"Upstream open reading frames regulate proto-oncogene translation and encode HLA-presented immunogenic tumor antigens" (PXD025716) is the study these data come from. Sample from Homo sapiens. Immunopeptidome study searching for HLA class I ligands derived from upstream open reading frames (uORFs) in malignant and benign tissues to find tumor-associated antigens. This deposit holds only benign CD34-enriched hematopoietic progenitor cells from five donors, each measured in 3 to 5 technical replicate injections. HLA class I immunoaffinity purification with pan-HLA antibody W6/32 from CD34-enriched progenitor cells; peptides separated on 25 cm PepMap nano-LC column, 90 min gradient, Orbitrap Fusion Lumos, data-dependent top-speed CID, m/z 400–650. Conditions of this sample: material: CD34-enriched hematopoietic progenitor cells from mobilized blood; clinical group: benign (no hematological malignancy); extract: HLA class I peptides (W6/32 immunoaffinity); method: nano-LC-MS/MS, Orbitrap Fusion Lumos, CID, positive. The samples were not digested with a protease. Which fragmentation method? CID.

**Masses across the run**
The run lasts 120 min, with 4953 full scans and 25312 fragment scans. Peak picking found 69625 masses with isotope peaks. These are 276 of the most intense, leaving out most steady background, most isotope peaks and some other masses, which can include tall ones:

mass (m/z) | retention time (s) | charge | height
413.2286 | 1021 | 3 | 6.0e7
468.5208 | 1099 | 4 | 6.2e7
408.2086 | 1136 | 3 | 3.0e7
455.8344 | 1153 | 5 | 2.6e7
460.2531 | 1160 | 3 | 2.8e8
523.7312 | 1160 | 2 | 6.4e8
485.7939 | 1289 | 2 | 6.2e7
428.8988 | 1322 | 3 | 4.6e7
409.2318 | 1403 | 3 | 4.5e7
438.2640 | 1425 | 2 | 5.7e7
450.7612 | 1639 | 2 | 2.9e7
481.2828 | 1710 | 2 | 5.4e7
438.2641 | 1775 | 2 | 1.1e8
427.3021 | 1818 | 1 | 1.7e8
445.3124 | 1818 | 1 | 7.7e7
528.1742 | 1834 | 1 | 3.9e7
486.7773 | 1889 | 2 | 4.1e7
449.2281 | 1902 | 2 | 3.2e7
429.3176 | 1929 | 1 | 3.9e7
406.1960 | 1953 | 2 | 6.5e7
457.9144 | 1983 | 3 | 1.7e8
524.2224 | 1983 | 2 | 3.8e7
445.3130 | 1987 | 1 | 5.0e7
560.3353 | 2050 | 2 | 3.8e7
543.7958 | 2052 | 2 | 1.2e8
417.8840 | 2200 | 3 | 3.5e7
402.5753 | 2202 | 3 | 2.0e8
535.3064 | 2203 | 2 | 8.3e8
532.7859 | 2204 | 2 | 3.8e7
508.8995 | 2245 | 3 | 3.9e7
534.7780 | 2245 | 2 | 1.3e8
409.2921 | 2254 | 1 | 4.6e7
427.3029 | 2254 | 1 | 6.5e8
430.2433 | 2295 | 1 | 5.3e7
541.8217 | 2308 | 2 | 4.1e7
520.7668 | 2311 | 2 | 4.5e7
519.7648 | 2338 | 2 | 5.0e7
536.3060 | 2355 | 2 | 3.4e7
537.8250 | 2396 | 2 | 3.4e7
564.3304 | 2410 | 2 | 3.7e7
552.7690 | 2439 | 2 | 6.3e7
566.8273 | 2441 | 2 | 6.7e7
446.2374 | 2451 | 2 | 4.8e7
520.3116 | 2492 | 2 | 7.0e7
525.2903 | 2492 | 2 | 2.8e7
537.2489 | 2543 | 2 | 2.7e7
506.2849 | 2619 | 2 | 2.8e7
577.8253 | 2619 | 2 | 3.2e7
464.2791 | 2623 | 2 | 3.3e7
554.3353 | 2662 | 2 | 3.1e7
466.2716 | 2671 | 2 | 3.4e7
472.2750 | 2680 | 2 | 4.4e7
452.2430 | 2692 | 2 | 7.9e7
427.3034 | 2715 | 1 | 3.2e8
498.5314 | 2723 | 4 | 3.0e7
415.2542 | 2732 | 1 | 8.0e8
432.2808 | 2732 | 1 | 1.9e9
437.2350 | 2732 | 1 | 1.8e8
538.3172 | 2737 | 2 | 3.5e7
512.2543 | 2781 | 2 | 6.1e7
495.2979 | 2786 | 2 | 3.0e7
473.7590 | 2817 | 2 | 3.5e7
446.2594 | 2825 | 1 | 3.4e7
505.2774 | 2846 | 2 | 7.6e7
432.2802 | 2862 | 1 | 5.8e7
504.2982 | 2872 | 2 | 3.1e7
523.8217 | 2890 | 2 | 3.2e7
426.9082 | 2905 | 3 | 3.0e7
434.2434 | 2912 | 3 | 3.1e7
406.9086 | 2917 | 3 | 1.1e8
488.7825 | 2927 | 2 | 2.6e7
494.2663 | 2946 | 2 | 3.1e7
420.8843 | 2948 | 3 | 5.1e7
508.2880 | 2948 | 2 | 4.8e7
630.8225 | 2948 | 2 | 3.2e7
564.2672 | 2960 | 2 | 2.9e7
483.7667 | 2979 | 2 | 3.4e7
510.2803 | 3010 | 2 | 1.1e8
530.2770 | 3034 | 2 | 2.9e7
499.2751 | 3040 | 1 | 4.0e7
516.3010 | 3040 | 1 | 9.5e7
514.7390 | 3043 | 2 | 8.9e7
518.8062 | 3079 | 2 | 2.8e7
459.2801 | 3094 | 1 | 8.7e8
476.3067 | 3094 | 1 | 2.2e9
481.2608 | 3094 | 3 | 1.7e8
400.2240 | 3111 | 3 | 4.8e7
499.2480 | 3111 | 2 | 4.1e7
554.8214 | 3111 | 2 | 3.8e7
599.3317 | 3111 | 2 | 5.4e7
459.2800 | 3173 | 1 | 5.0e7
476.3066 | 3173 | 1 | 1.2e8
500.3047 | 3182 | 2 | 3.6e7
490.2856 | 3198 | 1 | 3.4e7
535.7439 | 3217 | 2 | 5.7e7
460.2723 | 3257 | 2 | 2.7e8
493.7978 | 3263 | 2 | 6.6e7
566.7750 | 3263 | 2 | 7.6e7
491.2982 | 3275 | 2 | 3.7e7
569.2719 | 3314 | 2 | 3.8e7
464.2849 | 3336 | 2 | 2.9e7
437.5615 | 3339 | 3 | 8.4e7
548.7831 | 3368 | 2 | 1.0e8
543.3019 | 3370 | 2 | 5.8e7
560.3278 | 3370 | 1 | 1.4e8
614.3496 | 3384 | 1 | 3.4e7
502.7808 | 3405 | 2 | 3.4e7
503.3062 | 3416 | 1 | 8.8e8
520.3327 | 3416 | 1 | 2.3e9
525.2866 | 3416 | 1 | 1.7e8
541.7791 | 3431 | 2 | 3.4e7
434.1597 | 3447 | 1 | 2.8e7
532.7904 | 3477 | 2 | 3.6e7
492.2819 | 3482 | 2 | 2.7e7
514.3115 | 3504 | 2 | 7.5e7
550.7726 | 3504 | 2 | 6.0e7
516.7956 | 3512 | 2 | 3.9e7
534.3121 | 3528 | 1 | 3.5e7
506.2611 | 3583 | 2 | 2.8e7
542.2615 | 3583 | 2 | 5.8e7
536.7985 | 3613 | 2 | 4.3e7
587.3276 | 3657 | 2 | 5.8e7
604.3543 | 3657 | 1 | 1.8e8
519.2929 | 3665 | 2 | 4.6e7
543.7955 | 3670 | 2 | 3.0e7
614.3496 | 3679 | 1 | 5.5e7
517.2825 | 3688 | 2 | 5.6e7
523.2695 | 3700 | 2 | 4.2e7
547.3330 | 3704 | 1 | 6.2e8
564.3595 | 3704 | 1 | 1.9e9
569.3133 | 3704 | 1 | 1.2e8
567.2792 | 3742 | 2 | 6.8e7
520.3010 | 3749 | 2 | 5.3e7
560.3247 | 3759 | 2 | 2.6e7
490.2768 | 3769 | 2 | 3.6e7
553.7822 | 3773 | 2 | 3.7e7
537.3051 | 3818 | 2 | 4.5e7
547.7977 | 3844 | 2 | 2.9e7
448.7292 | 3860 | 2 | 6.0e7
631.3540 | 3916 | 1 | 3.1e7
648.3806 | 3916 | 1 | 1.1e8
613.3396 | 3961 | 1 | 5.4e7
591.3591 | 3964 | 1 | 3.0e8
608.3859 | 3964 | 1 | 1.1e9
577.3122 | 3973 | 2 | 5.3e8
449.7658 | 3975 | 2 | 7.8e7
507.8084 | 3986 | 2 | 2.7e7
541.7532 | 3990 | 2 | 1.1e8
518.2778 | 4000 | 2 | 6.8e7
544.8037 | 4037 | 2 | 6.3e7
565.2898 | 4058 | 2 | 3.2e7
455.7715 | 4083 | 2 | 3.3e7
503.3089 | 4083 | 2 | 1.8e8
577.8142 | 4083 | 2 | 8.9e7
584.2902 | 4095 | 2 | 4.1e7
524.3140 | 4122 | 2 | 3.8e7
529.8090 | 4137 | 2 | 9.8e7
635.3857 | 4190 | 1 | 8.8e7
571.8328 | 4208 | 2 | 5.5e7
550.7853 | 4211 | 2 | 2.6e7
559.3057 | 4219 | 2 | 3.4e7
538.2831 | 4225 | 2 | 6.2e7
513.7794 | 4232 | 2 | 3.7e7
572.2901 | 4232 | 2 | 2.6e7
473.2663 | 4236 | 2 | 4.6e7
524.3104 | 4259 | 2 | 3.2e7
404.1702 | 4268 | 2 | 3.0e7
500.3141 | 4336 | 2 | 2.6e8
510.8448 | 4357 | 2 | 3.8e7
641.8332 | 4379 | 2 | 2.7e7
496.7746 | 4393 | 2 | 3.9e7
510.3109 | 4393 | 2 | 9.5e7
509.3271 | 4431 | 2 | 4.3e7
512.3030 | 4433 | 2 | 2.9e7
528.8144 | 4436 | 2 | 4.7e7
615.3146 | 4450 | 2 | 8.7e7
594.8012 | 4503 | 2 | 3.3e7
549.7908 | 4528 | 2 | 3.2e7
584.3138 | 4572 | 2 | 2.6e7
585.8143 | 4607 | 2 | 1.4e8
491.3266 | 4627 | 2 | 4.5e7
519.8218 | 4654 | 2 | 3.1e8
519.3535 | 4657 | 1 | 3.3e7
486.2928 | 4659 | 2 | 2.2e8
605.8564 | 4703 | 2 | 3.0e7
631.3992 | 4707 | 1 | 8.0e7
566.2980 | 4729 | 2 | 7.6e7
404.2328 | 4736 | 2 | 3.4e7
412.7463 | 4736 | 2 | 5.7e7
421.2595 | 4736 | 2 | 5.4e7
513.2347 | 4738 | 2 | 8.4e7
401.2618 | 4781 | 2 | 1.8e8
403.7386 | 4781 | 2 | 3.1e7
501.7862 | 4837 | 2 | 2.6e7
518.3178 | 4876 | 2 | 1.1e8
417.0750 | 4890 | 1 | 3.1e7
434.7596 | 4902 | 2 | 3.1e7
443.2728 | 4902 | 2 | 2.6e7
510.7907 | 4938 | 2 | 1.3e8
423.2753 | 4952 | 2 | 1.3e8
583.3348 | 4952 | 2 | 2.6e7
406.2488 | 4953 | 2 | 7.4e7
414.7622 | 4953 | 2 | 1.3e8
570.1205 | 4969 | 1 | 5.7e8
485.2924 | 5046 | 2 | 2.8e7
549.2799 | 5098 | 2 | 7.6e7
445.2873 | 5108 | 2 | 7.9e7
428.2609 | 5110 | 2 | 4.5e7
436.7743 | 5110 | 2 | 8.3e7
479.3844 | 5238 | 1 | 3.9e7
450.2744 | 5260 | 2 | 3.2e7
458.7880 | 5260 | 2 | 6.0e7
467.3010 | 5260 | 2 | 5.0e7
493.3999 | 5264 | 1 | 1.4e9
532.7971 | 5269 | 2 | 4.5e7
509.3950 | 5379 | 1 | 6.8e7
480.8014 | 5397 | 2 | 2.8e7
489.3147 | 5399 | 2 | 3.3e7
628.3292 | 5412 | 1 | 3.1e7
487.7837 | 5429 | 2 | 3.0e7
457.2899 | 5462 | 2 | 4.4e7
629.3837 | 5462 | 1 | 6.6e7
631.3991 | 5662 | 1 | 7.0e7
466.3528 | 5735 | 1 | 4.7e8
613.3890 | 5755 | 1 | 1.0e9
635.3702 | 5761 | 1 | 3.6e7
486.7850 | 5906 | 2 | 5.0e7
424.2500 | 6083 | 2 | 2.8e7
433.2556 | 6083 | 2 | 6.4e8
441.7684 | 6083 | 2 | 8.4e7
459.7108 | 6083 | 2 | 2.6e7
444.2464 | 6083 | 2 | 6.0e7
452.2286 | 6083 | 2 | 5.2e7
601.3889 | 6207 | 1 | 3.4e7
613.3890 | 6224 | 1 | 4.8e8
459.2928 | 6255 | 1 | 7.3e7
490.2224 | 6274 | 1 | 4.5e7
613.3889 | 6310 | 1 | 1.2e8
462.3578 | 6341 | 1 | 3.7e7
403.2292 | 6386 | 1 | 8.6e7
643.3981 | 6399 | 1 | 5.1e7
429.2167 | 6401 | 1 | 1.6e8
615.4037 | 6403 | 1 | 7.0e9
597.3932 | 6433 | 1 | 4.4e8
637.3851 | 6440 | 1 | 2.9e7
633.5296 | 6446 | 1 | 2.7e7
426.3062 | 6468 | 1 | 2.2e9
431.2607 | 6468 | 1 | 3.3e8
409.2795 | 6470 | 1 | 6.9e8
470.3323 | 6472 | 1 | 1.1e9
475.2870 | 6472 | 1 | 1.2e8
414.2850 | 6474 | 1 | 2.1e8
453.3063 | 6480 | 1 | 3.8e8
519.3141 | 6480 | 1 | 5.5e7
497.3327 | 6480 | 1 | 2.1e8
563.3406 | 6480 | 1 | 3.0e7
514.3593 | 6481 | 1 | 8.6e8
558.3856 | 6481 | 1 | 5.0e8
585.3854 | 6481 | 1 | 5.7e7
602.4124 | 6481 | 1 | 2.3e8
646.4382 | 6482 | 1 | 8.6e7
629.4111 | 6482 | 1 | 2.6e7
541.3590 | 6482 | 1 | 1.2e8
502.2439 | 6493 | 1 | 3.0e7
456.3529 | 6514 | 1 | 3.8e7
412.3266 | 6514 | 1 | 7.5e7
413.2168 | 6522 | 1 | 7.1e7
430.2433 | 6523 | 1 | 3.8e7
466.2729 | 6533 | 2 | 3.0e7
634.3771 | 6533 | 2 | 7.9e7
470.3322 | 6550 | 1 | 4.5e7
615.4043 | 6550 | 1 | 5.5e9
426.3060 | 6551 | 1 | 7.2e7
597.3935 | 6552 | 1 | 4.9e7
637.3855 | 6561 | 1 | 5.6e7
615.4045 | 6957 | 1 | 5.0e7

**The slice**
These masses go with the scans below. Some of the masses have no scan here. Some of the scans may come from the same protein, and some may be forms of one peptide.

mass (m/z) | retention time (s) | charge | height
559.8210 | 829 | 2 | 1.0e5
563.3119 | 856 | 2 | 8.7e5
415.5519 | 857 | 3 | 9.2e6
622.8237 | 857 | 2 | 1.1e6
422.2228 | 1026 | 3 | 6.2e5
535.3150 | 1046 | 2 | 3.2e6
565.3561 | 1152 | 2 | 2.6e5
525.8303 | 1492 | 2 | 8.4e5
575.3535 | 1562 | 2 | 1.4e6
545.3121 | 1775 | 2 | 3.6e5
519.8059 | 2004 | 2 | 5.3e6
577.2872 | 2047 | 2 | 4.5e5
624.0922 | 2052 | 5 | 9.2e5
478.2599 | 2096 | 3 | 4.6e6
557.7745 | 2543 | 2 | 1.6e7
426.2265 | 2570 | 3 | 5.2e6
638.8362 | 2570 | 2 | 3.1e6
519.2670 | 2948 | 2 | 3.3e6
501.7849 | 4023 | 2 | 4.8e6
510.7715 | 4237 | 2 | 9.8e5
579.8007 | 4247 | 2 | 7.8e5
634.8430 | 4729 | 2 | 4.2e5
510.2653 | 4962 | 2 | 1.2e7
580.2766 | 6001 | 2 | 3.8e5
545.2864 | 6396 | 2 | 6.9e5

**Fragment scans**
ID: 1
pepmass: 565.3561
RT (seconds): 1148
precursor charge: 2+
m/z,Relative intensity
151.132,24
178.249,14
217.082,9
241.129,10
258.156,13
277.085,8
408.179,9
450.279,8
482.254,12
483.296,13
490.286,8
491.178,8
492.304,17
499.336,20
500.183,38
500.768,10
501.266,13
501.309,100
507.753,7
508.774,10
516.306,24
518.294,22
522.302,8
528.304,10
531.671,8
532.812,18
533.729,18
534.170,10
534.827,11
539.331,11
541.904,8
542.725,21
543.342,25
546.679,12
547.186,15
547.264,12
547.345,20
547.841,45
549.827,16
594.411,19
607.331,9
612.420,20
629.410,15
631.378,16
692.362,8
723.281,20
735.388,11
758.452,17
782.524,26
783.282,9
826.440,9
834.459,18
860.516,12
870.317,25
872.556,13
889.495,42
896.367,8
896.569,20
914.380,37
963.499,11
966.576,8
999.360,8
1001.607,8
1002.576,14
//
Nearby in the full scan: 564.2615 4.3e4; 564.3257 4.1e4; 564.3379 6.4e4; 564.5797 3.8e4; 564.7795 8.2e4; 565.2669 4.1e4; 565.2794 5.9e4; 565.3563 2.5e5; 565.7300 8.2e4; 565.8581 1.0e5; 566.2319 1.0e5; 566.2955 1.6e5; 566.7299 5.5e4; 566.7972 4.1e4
Peptide: TRIKIGLNSK [high, 99%]
Protein: Pre-mRNA-processing-splicing factor 8 (PRPF8, Q6P2Q9)
Marked peaks:
- y5, 518.294
- y6, 631.378
- y8, 872.556
- b2, 258.156
- b4, 499.336
- b5, 612.420
- b7, 782.524
- b8, 896.569
- b9++, 492.304
- y5-NH3, 501.266
- b2-NH3, 241.129
- b5-H2O, 594.411
- b9-NH3, 966.576
- b9-H2O++, 483.296

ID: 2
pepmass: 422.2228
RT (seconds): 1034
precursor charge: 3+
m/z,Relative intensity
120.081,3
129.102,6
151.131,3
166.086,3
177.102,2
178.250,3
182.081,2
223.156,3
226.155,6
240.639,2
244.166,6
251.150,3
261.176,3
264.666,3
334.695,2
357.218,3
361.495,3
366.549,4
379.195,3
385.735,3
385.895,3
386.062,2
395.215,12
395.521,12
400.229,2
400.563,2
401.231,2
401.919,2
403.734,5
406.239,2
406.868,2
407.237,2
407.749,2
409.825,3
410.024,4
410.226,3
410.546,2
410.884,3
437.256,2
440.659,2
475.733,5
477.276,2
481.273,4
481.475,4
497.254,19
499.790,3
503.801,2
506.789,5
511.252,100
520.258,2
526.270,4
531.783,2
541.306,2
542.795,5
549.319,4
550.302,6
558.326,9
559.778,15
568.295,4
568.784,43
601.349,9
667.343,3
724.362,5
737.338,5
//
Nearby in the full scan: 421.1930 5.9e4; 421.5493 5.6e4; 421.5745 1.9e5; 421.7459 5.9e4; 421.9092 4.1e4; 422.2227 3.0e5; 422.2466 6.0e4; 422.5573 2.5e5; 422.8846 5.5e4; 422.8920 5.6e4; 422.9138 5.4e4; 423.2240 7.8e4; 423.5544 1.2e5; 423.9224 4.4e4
Peptide: GRFFGGDRGAPK [high, 99%]
Protein: Myelin basic protein (MBP, P02686)
Marked peaks:
- y2, 244.166
- y5++, 264.666
- y10++, 526.270
- b7, 737.338
- b9++, 475.733
- b10++, 511.252
- b11++, 559.778
- y1-H2O, 129.102
- y2-H2O, 226.155
- imm(F), 120.081

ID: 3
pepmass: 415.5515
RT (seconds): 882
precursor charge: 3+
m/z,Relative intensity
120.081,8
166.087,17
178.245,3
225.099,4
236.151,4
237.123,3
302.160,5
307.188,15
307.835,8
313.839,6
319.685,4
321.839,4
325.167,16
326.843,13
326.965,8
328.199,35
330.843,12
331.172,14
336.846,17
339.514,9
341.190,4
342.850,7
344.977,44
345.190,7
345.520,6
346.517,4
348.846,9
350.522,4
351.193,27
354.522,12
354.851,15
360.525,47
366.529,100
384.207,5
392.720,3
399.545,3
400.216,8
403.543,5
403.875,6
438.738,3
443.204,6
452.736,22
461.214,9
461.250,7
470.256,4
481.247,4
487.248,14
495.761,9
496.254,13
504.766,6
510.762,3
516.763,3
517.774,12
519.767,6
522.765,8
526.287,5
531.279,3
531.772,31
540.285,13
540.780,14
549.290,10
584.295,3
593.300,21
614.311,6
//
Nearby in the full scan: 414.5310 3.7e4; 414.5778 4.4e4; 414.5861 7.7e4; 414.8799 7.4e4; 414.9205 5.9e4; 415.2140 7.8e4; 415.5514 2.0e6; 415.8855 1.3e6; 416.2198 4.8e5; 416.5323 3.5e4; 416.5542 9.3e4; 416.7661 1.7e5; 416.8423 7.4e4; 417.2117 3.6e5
Peptide: RRWREHSAF [high, 99%]
Protein: Translocating chain-associated membrane protein 1 (TRAM1, Q15629)
Marked peaks:
- y1, 166.087
- y2, 237.123
- y4, 461.214
- b4++, 328.199
- b5++, 392.720
- b6++, 461.250
- b7++, 504.766
- b8++, 540.285
- y4-H2O, 443.204
- b4-NH3++, 319.685
- b5-NH3++, 384.207
- b6-NH3++, 452.736
- b7-H2O++, 495.761
- b7-NH3++, 496.254
- b8-H2O++, 531.279
- b8-NH3++, 531.772
- imm(F), 120.081

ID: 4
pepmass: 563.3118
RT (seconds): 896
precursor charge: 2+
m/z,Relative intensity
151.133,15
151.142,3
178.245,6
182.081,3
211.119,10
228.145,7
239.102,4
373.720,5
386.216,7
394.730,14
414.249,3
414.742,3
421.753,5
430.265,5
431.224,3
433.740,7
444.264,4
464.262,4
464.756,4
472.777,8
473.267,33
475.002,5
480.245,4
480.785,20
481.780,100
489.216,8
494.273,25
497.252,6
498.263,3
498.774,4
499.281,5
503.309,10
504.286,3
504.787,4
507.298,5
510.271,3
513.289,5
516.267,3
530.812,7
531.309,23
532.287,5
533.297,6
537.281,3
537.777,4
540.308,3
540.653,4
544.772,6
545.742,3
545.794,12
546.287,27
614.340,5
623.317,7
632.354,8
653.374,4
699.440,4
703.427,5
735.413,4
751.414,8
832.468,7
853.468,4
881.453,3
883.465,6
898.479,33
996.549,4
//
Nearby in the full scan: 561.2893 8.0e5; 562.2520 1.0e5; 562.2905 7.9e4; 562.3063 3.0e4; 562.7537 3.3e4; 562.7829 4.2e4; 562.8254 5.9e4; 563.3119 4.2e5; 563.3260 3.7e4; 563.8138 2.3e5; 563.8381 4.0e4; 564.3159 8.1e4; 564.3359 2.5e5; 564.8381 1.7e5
Peptide: ARFKERVGY [high, 99%]
Protein: Uncharacterized protein KIAA1143 (KIAA1143, Q96AT1)
Marked peaks:
- y1, 182.081
- y2, 239.102
- y4, 494.273
- y5, 623.317
- y6, 751.414
- y7, 898.479
- b2, 228.145
- b4, 503.309
- b5, 632.354
- b6++, 394.730
- b7++, 444.264
- b8++, 472.777
- y7-NH3, 881.453
- b2-NH3, 211.119
- b5-H2O, 614.340
- b6-NH3++, 386.216
- b8-NH3++, 464.262
- int. KER, 414.249

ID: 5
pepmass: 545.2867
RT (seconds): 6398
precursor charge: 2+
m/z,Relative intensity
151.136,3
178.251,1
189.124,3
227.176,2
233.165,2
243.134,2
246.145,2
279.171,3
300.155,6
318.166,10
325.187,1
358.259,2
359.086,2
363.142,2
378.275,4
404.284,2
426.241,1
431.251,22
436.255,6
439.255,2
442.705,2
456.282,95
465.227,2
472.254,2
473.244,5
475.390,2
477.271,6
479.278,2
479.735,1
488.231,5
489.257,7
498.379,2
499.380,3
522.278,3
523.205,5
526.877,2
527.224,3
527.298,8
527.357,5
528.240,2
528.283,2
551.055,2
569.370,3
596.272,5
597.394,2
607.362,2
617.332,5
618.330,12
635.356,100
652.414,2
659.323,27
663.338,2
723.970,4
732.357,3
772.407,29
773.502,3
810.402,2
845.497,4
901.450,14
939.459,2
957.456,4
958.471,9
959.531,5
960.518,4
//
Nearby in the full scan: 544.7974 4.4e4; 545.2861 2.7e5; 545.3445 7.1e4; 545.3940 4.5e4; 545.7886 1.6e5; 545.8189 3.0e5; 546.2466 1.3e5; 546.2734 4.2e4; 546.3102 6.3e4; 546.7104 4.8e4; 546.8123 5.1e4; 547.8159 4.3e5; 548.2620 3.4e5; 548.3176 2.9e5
Peptide: LLMDWIEGL [high, 99%]
Protein: MOB kinase activator 3C (MOB3C, Q70IA8)
Marked peaks:
- y2, 189.124
- y3, 318.166
- y4, 431.251
- y5, 617.332
- y6, 732.357
- b2, 227.176
- b4, 473.244
- b5, 659.323
- b6, 772.407
- b7, 901.450
- b8, 958.471
- y3-H2O, 300.155

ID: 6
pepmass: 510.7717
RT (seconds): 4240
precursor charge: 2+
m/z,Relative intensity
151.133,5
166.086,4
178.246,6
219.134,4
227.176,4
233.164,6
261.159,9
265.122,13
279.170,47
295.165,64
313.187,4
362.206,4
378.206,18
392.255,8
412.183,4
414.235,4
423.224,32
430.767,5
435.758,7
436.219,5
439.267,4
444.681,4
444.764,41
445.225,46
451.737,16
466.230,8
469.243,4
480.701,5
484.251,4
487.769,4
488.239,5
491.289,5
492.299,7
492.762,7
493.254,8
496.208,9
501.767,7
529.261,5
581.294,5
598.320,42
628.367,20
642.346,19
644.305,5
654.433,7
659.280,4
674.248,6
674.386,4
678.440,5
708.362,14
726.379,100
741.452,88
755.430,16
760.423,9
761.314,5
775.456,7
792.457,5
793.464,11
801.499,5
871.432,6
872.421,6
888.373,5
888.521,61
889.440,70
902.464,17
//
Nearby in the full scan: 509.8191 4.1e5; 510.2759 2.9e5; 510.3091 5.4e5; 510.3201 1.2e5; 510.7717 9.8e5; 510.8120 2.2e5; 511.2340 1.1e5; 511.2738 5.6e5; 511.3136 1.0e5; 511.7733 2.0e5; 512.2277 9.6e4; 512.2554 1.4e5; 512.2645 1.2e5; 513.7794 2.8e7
Peptide: QLADGLQYI [high, 98%]
Protein: Pre-mRNA-processing-splicing factor 8 (PRPF8, Q6P2Q9)
Marked peaks:
- y2, 295.165
- y3, 423.224
- y6, 708.362
- b3, 313.187
- b6, 598.320
- b7, 726.379
- b8, 889.440
- b6-NH3, 581.294
- b8-H2O, 871.432
- b8-NH3, 872.421
- precursor-H2O++, 501.767
Another precursor seems to contribute: ALSEQILM(ox)V/2 at m/z 510.28, with y2 265.122, y3 378.206, y4 491.289, b5 529.261, b6 642.346, b7 755.430, b8 902.464

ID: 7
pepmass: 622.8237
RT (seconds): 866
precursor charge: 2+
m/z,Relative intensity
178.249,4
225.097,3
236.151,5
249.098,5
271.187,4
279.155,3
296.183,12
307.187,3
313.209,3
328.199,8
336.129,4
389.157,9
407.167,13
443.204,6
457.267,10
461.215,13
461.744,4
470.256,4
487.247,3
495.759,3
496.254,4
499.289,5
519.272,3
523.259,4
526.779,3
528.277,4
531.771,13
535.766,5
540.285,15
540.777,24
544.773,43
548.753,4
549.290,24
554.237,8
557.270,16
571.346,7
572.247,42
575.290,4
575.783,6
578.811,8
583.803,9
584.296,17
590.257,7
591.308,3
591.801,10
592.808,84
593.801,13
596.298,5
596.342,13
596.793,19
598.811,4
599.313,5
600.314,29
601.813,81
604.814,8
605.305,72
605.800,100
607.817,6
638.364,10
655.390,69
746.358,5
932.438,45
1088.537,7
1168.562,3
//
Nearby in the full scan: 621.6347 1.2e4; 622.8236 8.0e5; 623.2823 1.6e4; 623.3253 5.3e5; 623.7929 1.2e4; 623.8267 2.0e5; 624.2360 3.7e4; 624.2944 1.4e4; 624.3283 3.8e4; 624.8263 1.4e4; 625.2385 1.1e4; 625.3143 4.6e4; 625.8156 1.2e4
Same neutral mass as scan 3, at another charge and at about the same time. Shared peaks include that scan's b4++, b8++ and y4.
Peptide: RRWREHSAF [high, 99%]
Protein: Translocating chain-associated membrane protein 1 (TRAM1, Q15629)
Marked peaks:
- y4, 461.215
- y5, 590.257
- y6, 746.358
- y7, 932.438
- y8, 1088.537
- y8++, 544.773
- b2, 313.209
- b3, 499.289
- b4, 655.390
- b4++, 328.199
- b8++, 540.285
- y4-H2O, 443.204
- y5-H2O, 572.247
- y8-H2O++, 535.766
- b2-NH3, 296.183
- b4-NH3, 638.364
- b7-H2O++, 495.759
- b7-NH3++, 496.254
- b8-NH3++, 531.771

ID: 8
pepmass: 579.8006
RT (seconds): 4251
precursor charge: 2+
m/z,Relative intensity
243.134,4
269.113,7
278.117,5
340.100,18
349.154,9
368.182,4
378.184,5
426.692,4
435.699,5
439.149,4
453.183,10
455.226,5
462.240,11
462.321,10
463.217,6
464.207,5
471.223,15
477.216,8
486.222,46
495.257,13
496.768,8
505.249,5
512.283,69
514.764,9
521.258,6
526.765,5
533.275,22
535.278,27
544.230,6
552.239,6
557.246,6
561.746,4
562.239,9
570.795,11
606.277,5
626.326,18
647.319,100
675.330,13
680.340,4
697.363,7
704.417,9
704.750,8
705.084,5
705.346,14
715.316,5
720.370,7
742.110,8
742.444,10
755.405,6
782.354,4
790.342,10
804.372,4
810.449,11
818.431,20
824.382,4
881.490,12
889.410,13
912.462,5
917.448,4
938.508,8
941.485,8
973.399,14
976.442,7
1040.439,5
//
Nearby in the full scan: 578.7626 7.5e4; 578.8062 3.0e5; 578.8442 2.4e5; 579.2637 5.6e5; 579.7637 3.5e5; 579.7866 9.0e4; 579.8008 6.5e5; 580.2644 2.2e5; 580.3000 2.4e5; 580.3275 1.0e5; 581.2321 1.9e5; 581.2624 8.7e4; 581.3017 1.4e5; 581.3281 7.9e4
Peptide: GLNNINALAGMA [high, 99%]
Protein: CUGBP Elav-like family member 2 (CELF2, O95319)
Marked peaks:
- y3, 278.117
- y4, 349.154
- y5, 462.240
- y6, 533.275
- y7, 647.319
- b5, 512.283
- b6, 626.326
- b7, 697.363
- b8, 810.449
- b9, 881.490
- b10, 938.508
- b5-NH3, 495.257
- b7-NH3, 680.340
- precursor-H2O++, 570.795

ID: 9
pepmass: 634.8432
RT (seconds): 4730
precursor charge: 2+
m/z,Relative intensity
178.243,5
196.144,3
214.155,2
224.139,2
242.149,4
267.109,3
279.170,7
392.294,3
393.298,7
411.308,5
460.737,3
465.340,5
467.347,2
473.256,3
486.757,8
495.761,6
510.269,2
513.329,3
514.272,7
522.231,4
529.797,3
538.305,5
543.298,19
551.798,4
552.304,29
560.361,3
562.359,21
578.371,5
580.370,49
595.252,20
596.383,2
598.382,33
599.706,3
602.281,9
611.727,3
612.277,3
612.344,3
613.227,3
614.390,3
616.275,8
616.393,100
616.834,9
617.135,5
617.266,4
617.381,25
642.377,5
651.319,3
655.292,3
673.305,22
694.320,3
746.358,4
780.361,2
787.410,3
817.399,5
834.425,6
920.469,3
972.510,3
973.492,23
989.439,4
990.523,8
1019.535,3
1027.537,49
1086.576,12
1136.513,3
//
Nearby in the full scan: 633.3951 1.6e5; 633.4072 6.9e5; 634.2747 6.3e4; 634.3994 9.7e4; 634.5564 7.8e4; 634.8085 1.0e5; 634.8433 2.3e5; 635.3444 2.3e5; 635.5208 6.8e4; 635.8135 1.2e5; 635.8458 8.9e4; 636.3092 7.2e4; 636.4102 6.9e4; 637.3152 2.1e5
Peptide: QLPLAHSGWLF [high, 99%]
Protein: DNA-directed RNA polymerase III subunit RPC4 (POLR3D, P05423)
Marked peaks:
- y2, 279.170
- y6, 746.358
- y7, 817.399
- y9, 1027.537
- y9++, 514.272
- b2, 242.149
- b9, 990.523
- b9++, 495.761
- b10++, 552.304
- b2-H2O, 224.139
- b6-H2O, 642.377
- b8-NH3, 787.410
- b9-H2O, 972.510
- b9-NH3, 973.492
- b9-H2O++, 486.757
- b10-NH3, 1086.576
- b10-H2O++, 543.298
- a2, 214.155

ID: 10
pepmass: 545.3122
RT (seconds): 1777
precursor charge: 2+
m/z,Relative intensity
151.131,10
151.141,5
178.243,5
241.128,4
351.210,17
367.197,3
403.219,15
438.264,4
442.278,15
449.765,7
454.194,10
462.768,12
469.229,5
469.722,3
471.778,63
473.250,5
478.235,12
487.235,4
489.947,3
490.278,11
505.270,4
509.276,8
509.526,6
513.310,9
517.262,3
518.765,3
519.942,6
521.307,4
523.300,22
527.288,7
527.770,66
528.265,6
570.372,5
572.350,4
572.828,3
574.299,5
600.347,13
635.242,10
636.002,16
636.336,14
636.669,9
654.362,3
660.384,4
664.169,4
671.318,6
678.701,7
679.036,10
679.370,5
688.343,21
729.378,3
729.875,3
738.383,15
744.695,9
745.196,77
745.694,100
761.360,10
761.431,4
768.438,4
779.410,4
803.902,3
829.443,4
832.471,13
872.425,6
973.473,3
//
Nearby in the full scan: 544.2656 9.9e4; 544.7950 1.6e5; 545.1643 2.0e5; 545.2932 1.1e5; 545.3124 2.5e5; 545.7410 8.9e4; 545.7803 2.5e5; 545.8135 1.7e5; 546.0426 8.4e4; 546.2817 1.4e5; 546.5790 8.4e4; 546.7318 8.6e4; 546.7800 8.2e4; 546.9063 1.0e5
Peptide: TRATGIPARF [fairly high, 90%]
Protein: Immunoglobulin kappa variable 3-15 (IGKV3-15, P01624) (or a close relative)
Marked peaks:
- y4, 490.278
- y6, 660.384
- y7, 761.431
- y8, 832.471
- b6, 600.347
- b8, 768.438
- y4-NH3, 473.250
- b2-NH3, 241.128
- a6, 572.350

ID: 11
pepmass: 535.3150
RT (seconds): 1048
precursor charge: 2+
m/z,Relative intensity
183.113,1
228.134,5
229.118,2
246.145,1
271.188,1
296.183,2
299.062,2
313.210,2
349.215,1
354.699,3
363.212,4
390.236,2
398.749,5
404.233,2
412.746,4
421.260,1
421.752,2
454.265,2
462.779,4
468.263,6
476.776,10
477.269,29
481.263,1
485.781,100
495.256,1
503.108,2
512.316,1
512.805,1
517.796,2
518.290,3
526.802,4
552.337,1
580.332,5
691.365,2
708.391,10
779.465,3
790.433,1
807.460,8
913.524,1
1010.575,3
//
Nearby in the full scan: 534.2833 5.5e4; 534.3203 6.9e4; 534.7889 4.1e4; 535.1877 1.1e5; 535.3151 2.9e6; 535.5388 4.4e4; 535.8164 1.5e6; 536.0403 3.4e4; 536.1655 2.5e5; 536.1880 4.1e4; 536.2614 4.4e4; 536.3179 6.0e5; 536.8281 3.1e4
Peptide: RRQGVQVQV [high, 99%]
Protein: Fatty acid synthase (FASN, P49327)
Marked peaks:
- y2, 246.145
- y8, 913.524
- b2, 313.210
- b6++, 363.212
- b7++, 412.746
- b8++, 476.776
- y2-H2O, 228.134
- y2-NH3, 229.118
- b2-NH3, 296.183
- b4-NH3, 481.263
- b5-NH3, 580.332
- b6-NH3, 708.391
- b6-NH3++, 354.699
- b7-NH3, 807.460
- b7-NH3++, 404.233
- b8-NH3++, 468.263
- precursor-NH3++, 526.802

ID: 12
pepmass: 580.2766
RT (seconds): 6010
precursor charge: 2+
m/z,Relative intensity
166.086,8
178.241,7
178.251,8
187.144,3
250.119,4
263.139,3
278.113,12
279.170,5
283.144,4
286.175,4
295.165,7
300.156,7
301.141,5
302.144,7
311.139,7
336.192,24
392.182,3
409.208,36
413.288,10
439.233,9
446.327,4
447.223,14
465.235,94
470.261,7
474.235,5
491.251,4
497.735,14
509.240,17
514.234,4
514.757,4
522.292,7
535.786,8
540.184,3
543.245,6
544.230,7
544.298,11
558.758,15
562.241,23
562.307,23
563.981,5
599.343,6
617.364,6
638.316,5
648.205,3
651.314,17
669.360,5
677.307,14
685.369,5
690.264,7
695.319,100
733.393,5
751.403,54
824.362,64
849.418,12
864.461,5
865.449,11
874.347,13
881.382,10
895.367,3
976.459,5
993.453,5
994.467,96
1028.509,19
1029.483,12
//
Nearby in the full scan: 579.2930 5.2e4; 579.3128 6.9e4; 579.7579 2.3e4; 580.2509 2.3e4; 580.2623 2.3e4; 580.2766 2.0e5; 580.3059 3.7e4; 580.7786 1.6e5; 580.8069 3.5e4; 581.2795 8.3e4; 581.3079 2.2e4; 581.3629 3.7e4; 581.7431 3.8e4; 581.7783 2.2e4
Peptide: YFPTWEGLF [high, 99%]
Protein: Pre-mRNA-processing-splicing factor 8 (PRPF8, Q6P2Q9)
Marked peaks:
- y1, 166.086
- y2, 279.170
- y3, 336.192
- y4, 465.235
- y5, 651.314
- y7, 849.418
- b2, 311.139
- b4, 509.240
- b5, 695.319
- b6, 824.362
- b7, 881.382
- b8, 994.467
- y4-H2O, 447.223
- b5-H2O, 677.307
- b8-H2O, 976.459
- a2, 283.144
- int. EGL, 300.156
- int. PTWE, 514.234

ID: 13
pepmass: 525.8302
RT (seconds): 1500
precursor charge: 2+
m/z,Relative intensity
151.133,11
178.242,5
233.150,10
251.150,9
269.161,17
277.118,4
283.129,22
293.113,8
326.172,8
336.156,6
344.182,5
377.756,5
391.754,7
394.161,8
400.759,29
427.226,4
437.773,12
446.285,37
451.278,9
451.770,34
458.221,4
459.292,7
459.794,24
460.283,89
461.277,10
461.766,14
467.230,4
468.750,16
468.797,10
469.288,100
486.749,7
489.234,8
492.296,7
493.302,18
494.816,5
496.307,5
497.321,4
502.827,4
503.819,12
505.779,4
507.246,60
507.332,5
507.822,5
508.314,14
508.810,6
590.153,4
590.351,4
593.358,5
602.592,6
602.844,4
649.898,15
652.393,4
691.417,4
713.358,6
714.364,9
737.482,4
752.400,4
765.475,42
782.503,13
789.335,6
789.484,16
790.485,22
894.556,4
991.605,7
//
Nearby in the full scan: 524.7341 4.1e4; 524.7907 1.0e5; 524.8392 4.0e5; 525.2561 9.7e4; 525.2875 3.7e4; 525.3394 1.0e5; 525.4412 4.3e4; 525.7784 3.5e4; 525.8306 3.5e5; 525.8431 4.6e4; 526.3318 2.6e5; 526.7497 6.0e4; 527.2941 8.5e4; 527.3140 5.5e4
Peptide: RRVVGTLHL [low, 60%]; or RKDRLLHL [very low, 30%]
Protein: Glutaminyl-peptide cyclotransferase (QPCT, Q16769), if the peptide is right
Marked peaks (best match):
- y2, 269.161
- y8, 894.556
- b7, 782.503
- b7++, 391.754
- b8++, 460.283
- y2-H2O, 251.150
- b6-NH3, 652.393
- b7-NH3, 765.475
- b8-H2O++, 451.278
- b8-NH3++, 451.770

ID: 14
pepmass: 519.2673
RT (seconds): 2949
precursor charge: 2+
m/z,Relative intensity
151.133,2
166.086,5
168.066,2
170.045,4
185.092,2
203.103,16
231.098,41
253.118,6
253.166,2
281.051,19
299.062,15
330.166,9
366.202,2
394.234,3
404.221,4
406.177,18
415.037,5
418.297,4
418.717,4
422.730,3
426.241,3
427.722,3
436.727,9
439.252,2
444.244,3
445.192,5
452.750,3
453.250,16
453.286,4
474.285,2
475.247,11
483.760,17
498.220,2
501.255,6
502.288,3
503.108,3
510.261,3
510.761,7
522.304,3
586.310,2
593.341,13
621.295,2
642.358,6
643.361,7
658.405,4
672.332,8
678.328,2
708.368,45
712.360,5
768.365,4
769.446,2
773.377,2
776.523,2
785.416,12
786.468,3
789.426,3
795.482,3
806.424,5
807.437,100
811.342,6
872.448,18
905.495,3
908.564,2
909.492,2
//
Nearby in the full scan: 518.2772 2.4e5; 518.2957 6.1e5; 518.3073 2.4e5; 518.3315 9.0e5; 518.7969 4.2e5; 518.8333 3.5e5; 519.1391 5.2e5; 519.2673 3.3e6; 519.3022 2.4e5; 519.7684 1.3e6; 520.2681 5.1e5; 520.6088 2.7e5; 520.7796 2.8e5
Peptide: TEVDARLSF [high, 99%]
Protein: Transaldolase (TALDO1, P37837)
Marked peaks:
- y1, 166.086
- y2, 253.118
- y3, 366.202
- y4, 522.304
- y5, 593.341
- y6, 708.368
- y7, 807.437
- y7++, 404.221
- b2, 231.098
- b3, 330.166
- b4, 445.192
- b6, 672.332
- b7, 785.416
- b8, 872.448
- b8++, 436.727
- y7-H2O, 789.426
- b5-H2O, 498.220
- b8-H2O++, 427.722
- a2, 203.103
- precursor-H2O++, 510.261

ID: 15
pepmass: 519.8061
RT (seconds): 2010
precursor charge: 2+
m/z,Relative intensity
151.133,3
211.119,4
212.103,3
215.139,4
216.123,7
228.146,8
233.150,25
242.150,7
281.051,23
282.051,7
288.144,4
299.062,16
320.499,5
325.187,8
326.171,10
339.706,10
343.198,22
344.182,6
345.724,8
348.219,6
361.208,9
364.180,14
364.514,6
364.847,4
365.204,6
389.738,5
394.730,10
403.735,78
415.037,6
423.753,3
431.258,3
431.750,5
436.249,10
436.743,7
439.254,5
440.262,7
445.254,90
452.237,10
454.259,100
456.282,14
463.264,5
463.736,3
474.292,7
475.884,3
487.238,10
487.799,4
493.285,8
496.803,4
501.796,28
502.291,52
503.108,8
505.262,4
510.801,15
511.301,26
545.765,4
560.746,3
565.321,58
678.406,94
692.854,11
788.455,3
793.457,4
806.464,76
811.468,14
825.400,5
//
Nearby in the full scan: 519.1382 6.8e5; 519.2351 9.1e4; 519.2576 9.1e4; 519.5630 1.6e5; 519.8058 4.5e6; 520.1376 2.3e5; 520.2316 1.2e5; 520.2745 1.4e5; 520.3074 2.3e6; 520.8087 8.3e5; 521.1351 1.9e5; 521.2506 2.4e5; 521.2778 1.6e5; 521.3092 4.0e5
Peptide: ARHSLLQTL [high, 99%]
Protein: Ran GTPase-activating protein 1 (RANGAP1, P46060)
Marked peaks:
- y2, 233.150
- y3, 361.208
- y4, 474.292
- y7, 811.468
- b2, 228.146
- b3, 365.204
- b4, 452.237
- b5, 565.321
- b6, 678.406
- b6++, 339.706
- b7, 806.464
- b7++, 403.735
- b8++, 454.259
- y2-H2O, 215.139
- y3-H2O, 343.198
- y3-NH3, 344.182
- y4-H2O, 456.282
- y7-H2O, 793.457
- b2-NH3, 211.119
- b7-H2O, 788.455
- b7-H2O++, 394.730
- b8-H2O++, 445.254
- precursor-H2O++, 510.801
- int. LQ, 242.150

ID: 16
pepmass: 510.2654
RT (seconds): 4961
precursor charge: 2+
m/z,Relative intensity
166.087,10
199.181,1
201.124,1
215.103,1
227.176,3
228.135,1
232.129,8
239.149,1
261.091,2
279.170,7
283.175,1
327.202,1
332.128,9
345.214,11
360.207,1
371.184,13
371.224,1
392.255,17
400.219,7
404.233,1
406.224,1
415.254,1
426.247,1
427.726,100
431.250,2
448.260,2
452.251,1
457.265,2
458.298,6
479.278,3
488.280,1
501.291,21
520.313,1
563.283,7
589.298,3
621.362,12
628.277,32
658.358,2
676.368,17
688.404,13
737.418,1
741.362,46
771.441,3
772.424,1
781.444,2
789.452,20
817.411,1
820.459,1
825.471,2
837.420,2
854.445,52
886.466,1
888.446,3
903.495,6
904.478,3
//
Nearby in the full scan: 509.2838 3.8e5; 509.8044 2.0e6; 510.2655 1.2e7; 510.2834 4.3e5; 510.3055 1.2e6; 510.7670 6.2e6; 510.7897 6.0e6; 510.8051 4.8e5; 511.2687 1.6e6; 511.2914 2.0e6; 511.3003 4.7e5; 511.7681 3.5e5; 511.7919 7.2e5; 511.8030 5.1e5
Peptide: MEAPAQLLF [high, 99%]
Protein: Immunoglobulin kappa variable 3-15 (IGKV3-15, P01624) (or a close relative)
Marked peaks:
- y1, 166.087
- y2, 279.170
- y3, 392.255
- y4, 520.313
- y6, 688.404
- b2, 261.091
- b3, 332.128
- b6, 628.277
- b7, 741.362
- b8, 854.445
- b8-NH3, 837.420
- int. LL-CO, 199.181
- int. LL, 227.176
Another precursor seems to contribute: SLAQYLINV/2 at m/z 510.79, with b2 201.124, y2 232.129, y3 345.214, b4 400.219, y4 458.298, b5 563.283, y5 621.362, b6 676.368, b7 789.452, y7 820.459, b8 903.495

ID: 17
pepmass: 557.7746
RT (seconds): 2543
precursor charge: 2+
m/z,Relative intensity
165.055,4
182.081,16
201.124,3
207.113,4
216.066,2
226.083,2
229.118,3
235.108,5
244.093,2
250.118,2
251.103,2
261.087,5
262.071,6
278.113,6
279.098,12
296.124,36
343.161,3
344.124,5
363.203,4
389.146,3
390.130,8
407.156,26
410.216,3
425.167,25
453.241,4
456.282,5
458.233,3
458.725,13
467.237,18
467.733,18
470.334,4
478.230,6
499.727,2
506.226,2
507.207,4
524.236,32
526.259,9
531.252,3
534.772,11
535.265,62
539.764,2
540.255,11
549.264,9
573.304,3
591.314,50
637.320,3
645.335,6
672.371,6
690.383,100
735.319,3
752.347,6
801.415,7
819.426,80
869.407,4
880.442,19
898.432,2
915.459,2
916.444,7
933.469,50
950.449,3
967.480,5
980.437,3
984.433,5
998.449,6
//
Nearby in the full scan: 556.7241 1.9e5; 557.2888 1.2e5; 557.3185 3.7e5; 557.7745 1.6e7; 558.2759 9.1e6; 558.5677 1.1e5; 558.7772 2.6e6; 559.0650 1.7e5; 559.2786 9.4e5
Peptide: FSKDIVENY [high, 99%]
Protein: Transcription intermediary factor 1-beta (TRIM28, Q13263)
Marked peaks:
- y1, 182.081
- y2, 296.124
- y3, 425.167
- y4, 524.236
- y5, 637.320
- y6, 752.347
- y7, 880.442
- y8, 967.480
- b2, 235.108
- b3, 363.203
- b4, 478.230
- b5, 591.314
- b6, 690.383
- b7, 819.426
- b7++, 410.216
- b8, 933.469
- b8++, 467.237
- y2-H2O, 278.113
- y2-NH3, 279.098
- y3-H2O, 407.156
- y4-H2O, 506.226
- y4-NH3, 507.207
- y6-NH3, 735.319
- y8-NH3, 950.449
- b5-H2O, 573.304
- b6-H2O, 672.371
- b7-H2O, 801.415
- b8-H2O, 915.459
- b8-NH3, 916.444
- b8-H2O++, 458.233
- b8-NH3++, 458.725
- a2, 207.113
- precursor-NH3++, 549.264
- int. DI-CO, 201.124
- int. EN-H2O, 226.083
- int. DI, 229.118
- int. EN, 244.093
- int. VEN, 343.161
- int. KDIV, 456.282

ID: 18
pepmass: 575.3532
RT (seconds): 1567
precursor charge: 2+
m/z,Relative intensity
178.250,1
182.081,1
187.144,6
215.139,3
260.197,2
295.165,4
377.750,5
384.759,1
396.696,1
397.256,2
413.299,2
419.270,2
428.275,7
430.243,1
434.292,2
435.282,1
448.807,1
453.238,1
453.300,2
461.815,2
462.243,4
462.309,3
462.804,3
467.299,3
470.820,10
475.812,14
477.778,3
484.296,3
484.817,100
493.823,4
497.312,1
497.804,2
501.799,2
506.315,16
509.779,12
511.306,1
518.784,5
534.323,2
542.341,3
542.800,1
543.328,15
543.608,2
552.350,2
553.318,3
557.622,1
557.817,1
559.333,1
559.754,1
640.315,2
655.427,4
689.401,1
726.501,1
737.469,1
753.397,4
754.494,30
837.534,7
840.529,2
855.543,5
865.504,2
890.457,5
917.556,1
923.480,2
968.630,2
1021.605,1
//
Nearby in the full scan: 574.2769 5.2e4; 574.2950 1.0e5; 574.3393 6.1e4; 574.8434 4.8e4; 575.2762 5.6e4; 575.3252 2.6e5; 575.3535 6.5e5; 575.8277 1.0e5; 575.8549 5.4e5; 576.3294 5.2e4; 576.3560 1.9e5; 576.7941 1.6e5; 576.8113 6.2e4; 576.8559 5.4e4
Peptide: KRKELVTLY [high, 99%]
Protein: Pleckstrin homology domain-containing family O member 2 (PLEKHO2, Q8TD55)
Marked peaks:
- y1, 182.081
- y2, 295.165
- y7, 865.504
- y8, 1021.605
- y8++, 511.306
- b3, 413.299
- b4, 542.341
- b5, 655.427
- b6, 754.494
- b6++, 377.750
- b7, 855.543
- b7++, 428.275
- b8, 968.630
- b8++, 484.817
- b6-NH3, 737.469
- b7-H2O, 837.534
- b7-H2O++, 419.270
- b8-H2O++, 475.812
- a6, 726.501
- int. TL-CO, 187.144
- int. TL, 215.139

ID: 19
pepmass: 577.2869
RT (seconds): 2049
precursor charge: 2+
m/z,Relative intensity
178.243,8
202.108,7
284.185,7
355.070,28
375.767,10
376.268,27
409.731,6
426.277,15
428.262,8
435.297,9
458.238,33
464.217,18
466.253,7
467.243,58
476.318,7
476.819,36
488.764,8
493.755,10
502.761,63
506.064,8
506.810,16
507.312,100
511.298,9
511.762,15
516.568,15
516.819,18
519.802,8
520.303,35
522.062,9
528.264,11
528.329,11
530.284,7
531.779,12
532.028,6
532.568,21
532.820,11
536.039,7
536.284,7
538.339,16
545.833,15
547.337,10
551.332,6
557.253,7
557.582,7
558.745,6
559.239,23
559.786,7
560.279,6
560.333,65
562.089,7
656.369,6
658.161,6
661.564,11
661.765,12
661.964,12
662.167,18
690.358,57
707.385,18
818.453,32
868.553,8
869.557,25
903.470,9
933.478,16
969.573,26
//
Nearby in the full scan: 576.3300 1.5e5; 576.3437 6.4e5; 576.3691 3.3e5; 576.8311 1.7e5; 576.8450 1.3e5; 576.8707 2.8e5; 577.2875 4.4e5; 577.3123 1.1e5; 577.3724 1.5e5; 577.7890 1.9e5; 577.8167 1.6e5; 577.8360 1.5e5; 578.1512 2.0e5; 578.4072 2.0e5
Peptide: ARLSFDKDAM [high, 99%]
Protein: Transaldolase (TALDO1, P37837)
Marked peaks:
- y4, 464.217
- b4, 428.262
- b6, 690.358
- b7, 818.453
- b7++, 409.731
- b8, 933.478
- b8++, 467.243
- b9++, 502.761
- b8-H2O++, 458.238
- b9-H2O++, 493.755

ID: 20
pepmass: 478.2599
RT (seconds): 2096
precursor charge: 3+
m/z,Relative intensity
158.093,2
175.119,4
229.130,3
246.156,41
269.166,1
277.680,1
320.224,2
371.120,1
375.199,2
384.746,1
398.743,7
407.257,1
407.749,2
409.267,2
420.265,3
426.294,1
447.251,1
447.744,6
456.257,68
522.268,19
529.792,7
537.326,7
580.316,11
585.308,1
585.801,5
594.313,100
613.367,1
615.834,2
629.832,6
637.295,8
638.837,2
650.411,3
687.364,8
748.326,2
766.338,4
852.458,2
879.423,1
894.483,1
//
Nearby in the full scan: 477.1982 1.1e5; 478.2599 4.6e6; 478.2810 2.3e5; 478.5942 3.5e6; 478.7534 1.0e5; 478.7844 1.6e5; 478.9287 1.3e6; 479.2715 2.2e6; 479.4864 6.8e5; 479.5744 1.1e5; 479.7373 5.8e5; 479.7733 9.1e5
Peptide: RRLQIEDFEAR [high, 99%]
Protein: NADH dehydrogenase [ubiquinone] 1 alpha subcomplex subunit 13 (NDUFA13, Q9P0J0)
Marked peaks:
- y1, 175.119
- y2, 246.156
- y3, 375.199
- y4, 522.268
- y5, 637.295
- y6, 766.338
- y7, 879.423
- y10++, 638.837
- b3, 426.294
- b4++, 277.680
- b6++, 398.743
- b7++, 456.257
- b8++, 529.792
- b9++, 594.313
- b10++, 629.832
- y1-NH3, 158.093
- y2-NH3, 229.130
- y6-H2O, 748.326
- b3-NH3, 409.267
- b4-NH3, 537.326
- b4-NH3++, 269.166
- b5-NH3, 650.411
- b7-NH3, 894.483
- b7-H2O++, 447.251
- b7-NH3++, 447.744
- b9-H2O++, 585.308
- b9-NH3++, 585.801

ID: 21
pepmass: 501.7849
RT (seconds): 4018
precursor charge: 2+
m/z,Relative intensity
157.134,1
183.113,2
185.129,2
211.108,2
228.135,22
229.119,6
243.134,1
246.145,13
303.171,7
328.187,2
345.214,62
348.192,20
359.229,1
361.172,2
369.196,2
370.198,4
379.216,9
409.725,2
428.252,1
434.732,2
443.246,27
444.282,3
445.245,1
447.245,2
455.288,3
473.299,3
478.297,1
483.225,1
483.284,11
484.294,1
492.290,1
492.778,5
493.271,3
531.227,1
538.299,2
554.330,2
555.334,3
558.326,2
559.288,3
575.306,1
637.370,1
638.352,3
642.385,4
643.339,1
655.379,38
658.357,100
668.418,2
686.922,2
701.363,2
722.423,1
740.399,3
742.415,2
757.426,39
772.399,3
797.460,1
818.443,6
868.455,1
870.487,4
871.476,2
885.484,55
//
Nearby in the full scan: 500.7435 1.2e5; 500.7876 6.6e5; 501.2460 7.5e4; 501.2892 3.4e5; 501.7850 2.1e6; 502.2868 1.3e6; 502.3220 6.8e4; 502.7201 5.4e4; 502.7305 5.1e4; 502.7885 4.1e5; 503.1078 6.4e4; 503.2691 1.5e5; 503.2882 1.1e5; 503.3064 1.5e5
Peptide: ALYPNVVQV [high, 99%]
Protein: Putative ATP-dependent RNA helicase DHX57 (DHX57, Q6P158)
Marked peaks:
- y2, 246.145
- y3, 345.214
- y4, 444.282
- y5, 558.326
- y6, 655.379
- y7, 818.443
- b2, 185.129
- b3, 348.192
- b4, 445.245
- b5, 559.288
- b6, 658.357
- b7, 757.426
- b8, 885.484
- y2-H2O, 228.135
- y2-NH3, 229.119
- y3-NH3, 328.187
- y6-NH3, 638.352
- b7-NH3, 740.399
- b8-NH3, 868.455
- a2, 157.134
- precursor-H2O++, 492.778
- precursor-NH3++, 493.271
- int. PNVVQ, 538.299

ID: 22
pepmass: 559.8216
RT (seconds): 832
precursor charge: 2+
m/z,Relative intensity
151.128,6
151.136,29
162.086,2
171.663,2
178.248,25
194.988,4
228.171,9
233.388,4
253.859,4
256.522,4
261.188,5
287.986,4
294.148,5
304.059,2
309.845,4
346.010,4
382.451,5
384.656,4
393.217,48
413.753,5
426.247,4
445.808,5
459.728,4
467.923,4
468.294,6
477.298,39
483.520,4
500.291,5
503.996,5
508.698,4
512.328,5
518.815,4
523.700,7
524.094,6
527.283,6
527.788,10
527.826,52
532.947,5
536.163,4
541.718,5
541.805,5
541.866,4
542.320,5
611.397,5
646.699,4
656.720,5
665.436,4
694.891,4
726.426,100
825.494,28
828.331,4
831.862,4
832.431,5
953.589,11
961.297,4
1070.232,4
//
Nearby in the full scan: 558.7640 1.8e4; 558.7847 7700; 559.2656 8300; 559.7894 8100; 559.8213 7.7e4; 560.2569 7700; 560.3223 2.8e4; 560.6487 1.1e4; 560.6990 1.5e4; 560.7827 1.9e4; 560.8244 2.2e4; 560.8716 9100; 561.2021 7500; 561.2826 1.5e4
Peptide: KRVQVDVKM(ox) [high, 99%]
Protein: Transcription intermediary factor 1-beta (TRIM28, Q13263)
Marked peaks:
- y2, 294.148
- y3, 393.217
- b4, 512.328
- b5, 611.397
- b6, 726.426
- b7, 825.494
- b8, 953.589
- b8++, 477.298
- b8-H2O++, 468.294
- int. VK, 228.171

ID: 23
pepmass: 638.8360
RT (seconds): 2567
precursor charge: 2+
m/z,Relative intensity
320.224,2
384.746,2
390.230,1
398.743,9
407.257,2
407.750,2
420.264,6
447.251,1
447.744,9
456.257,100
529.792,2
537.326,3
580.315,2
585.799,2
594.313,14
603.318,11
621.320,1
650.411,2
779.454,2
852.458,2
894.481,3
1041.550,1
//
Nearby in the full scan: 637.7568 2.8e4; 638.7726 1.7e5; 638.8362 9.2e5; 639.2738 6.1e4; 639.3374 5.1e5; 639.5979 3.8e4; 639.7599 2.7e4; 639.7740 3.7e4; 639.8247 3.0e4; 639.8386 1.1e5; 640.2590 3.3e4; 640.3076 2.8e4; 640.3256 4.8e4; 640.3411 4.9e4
Relative to scan 20, the neutral mass is about 156.10 Da lighter. The peaks in common include that scan's b6++, b7++, b8++ and b9++.
Peptide: RRLQIEDFEA [fairly high, 90%]
Protein: NADH dehydrogenase [ubiquinone] 1 alpha subcomplex subunit 13 (NDUFA13, Q9P0J0)
Marked peaks:
- b6++, 398.743
- b7++, 456.257
- b8++, 529.792
- b9++, 594.313
- b4-NH3, 537.326
- b5-NH3, 650.411
- b6-NH3, 779.454
- b6-NH3++, 390.230
- b7-NH3, 894.481
- b7-H2O++, 447.251
- b7-NH3++, 447.744
- b8-NH3, 1041.550
- b9-NH3++, 585.799

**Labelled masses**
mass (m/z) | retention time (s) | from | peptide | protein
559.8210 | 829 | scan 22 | KRVQVDVKM(ox) | TRIM28
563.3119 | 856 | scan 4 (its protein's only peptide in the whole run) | ARFKERVGY | KIAA1143 (rests on one peptide)
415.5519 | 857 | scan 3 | RRWREHSAF | TRAM1
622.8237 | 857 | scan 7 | RRWREHSAF | TRAM1
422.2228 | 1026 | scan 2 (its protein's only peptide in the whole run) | GRFFGGDRGAPK | MBP (rests on one peptide)
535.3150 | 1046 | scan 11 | RRQGVQVQV | FASN
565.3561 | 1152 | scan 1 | TRIKIGLNSK | PRPF8
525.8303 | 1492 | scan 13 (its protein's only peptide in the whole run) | RRVVGTLHL (uncertain) | QPCT, if the peptide is right (rests on one peptide)
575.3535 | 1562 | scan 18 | KRKELVTLY | PLEKHO2
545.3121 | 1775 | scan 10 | TRATGIPARF | IGKV3-15 (or a close relative)
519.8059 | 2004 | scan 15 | ARHSLLQTL | RANGAP1
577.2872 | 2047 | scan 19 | ARLSFDKDAM | TALDO1
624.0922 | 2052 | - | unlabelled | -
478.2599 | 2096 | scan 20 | RRLQIEDFEAR | NDUFA13
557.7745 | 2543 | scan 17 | FSKDIVENY | TRIM28
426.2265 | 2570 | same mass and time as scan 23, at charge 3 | RRLQIEDFEA | NDUFA13
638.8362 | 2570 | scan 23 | RRLQIEDFEA | NDUFA13
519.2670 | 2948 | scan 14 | TEVDARLSF | TALDO1
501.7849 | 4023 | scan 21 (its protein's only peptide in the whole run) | ALYPNVVQV | DHX57 (rests on one peptide)
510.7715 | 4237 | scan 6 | QLADGLQYI | PRPF8
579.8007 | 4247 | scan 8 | GLNNINALAGMA | CELF2
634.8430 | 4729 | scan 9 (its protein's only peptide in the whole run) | QLPLAHSGWLF | POLR3D (rests on one peptide)
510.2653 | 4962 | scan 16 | MEAPAQLLF | IGKV3-15 (or a close relative)
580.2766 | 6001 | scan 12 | YFPTWEGLF | PRPF8
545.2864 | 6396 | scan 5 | LLMDWIEGL | MOB3C

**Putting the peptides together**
- Scans 1, 6 and 12: 3 peptides of Pre-mRNA-processing-splicing factor 8 (PRPF8, Q6P2Q9). These scans cover residues 573-581, 1297-1306 and 1494-1502 of its 2335 residues.
- Scans 10 and 16: 2 peptides of Immunoglobulin kappa variable 3-15 (IGKV3-15, P01624). These scans cover residues 1-9 and 73-82 of its 115 residues. Each could also come from a close relative.
- Scans 14 and 19: 2 peptides of Transaldolase (TALDO1, P37837). These scans cover residues 105-118 of its 337 residues.
- Scans 17 and 22: 2 peptides of Transcription intermediary factor 1-beta (TRIM28, Q13263). These scans cover residues 125-133 and 289-297 of its 835 residues.
- Scans 20 and 23: 2 peptides of NADH dehydrogenase [ubiquinone] 1 alpha subcomplex subunit 13 (NDUFA13, Q9P0J0). These scans cover residues 58-68 of its 144 residues.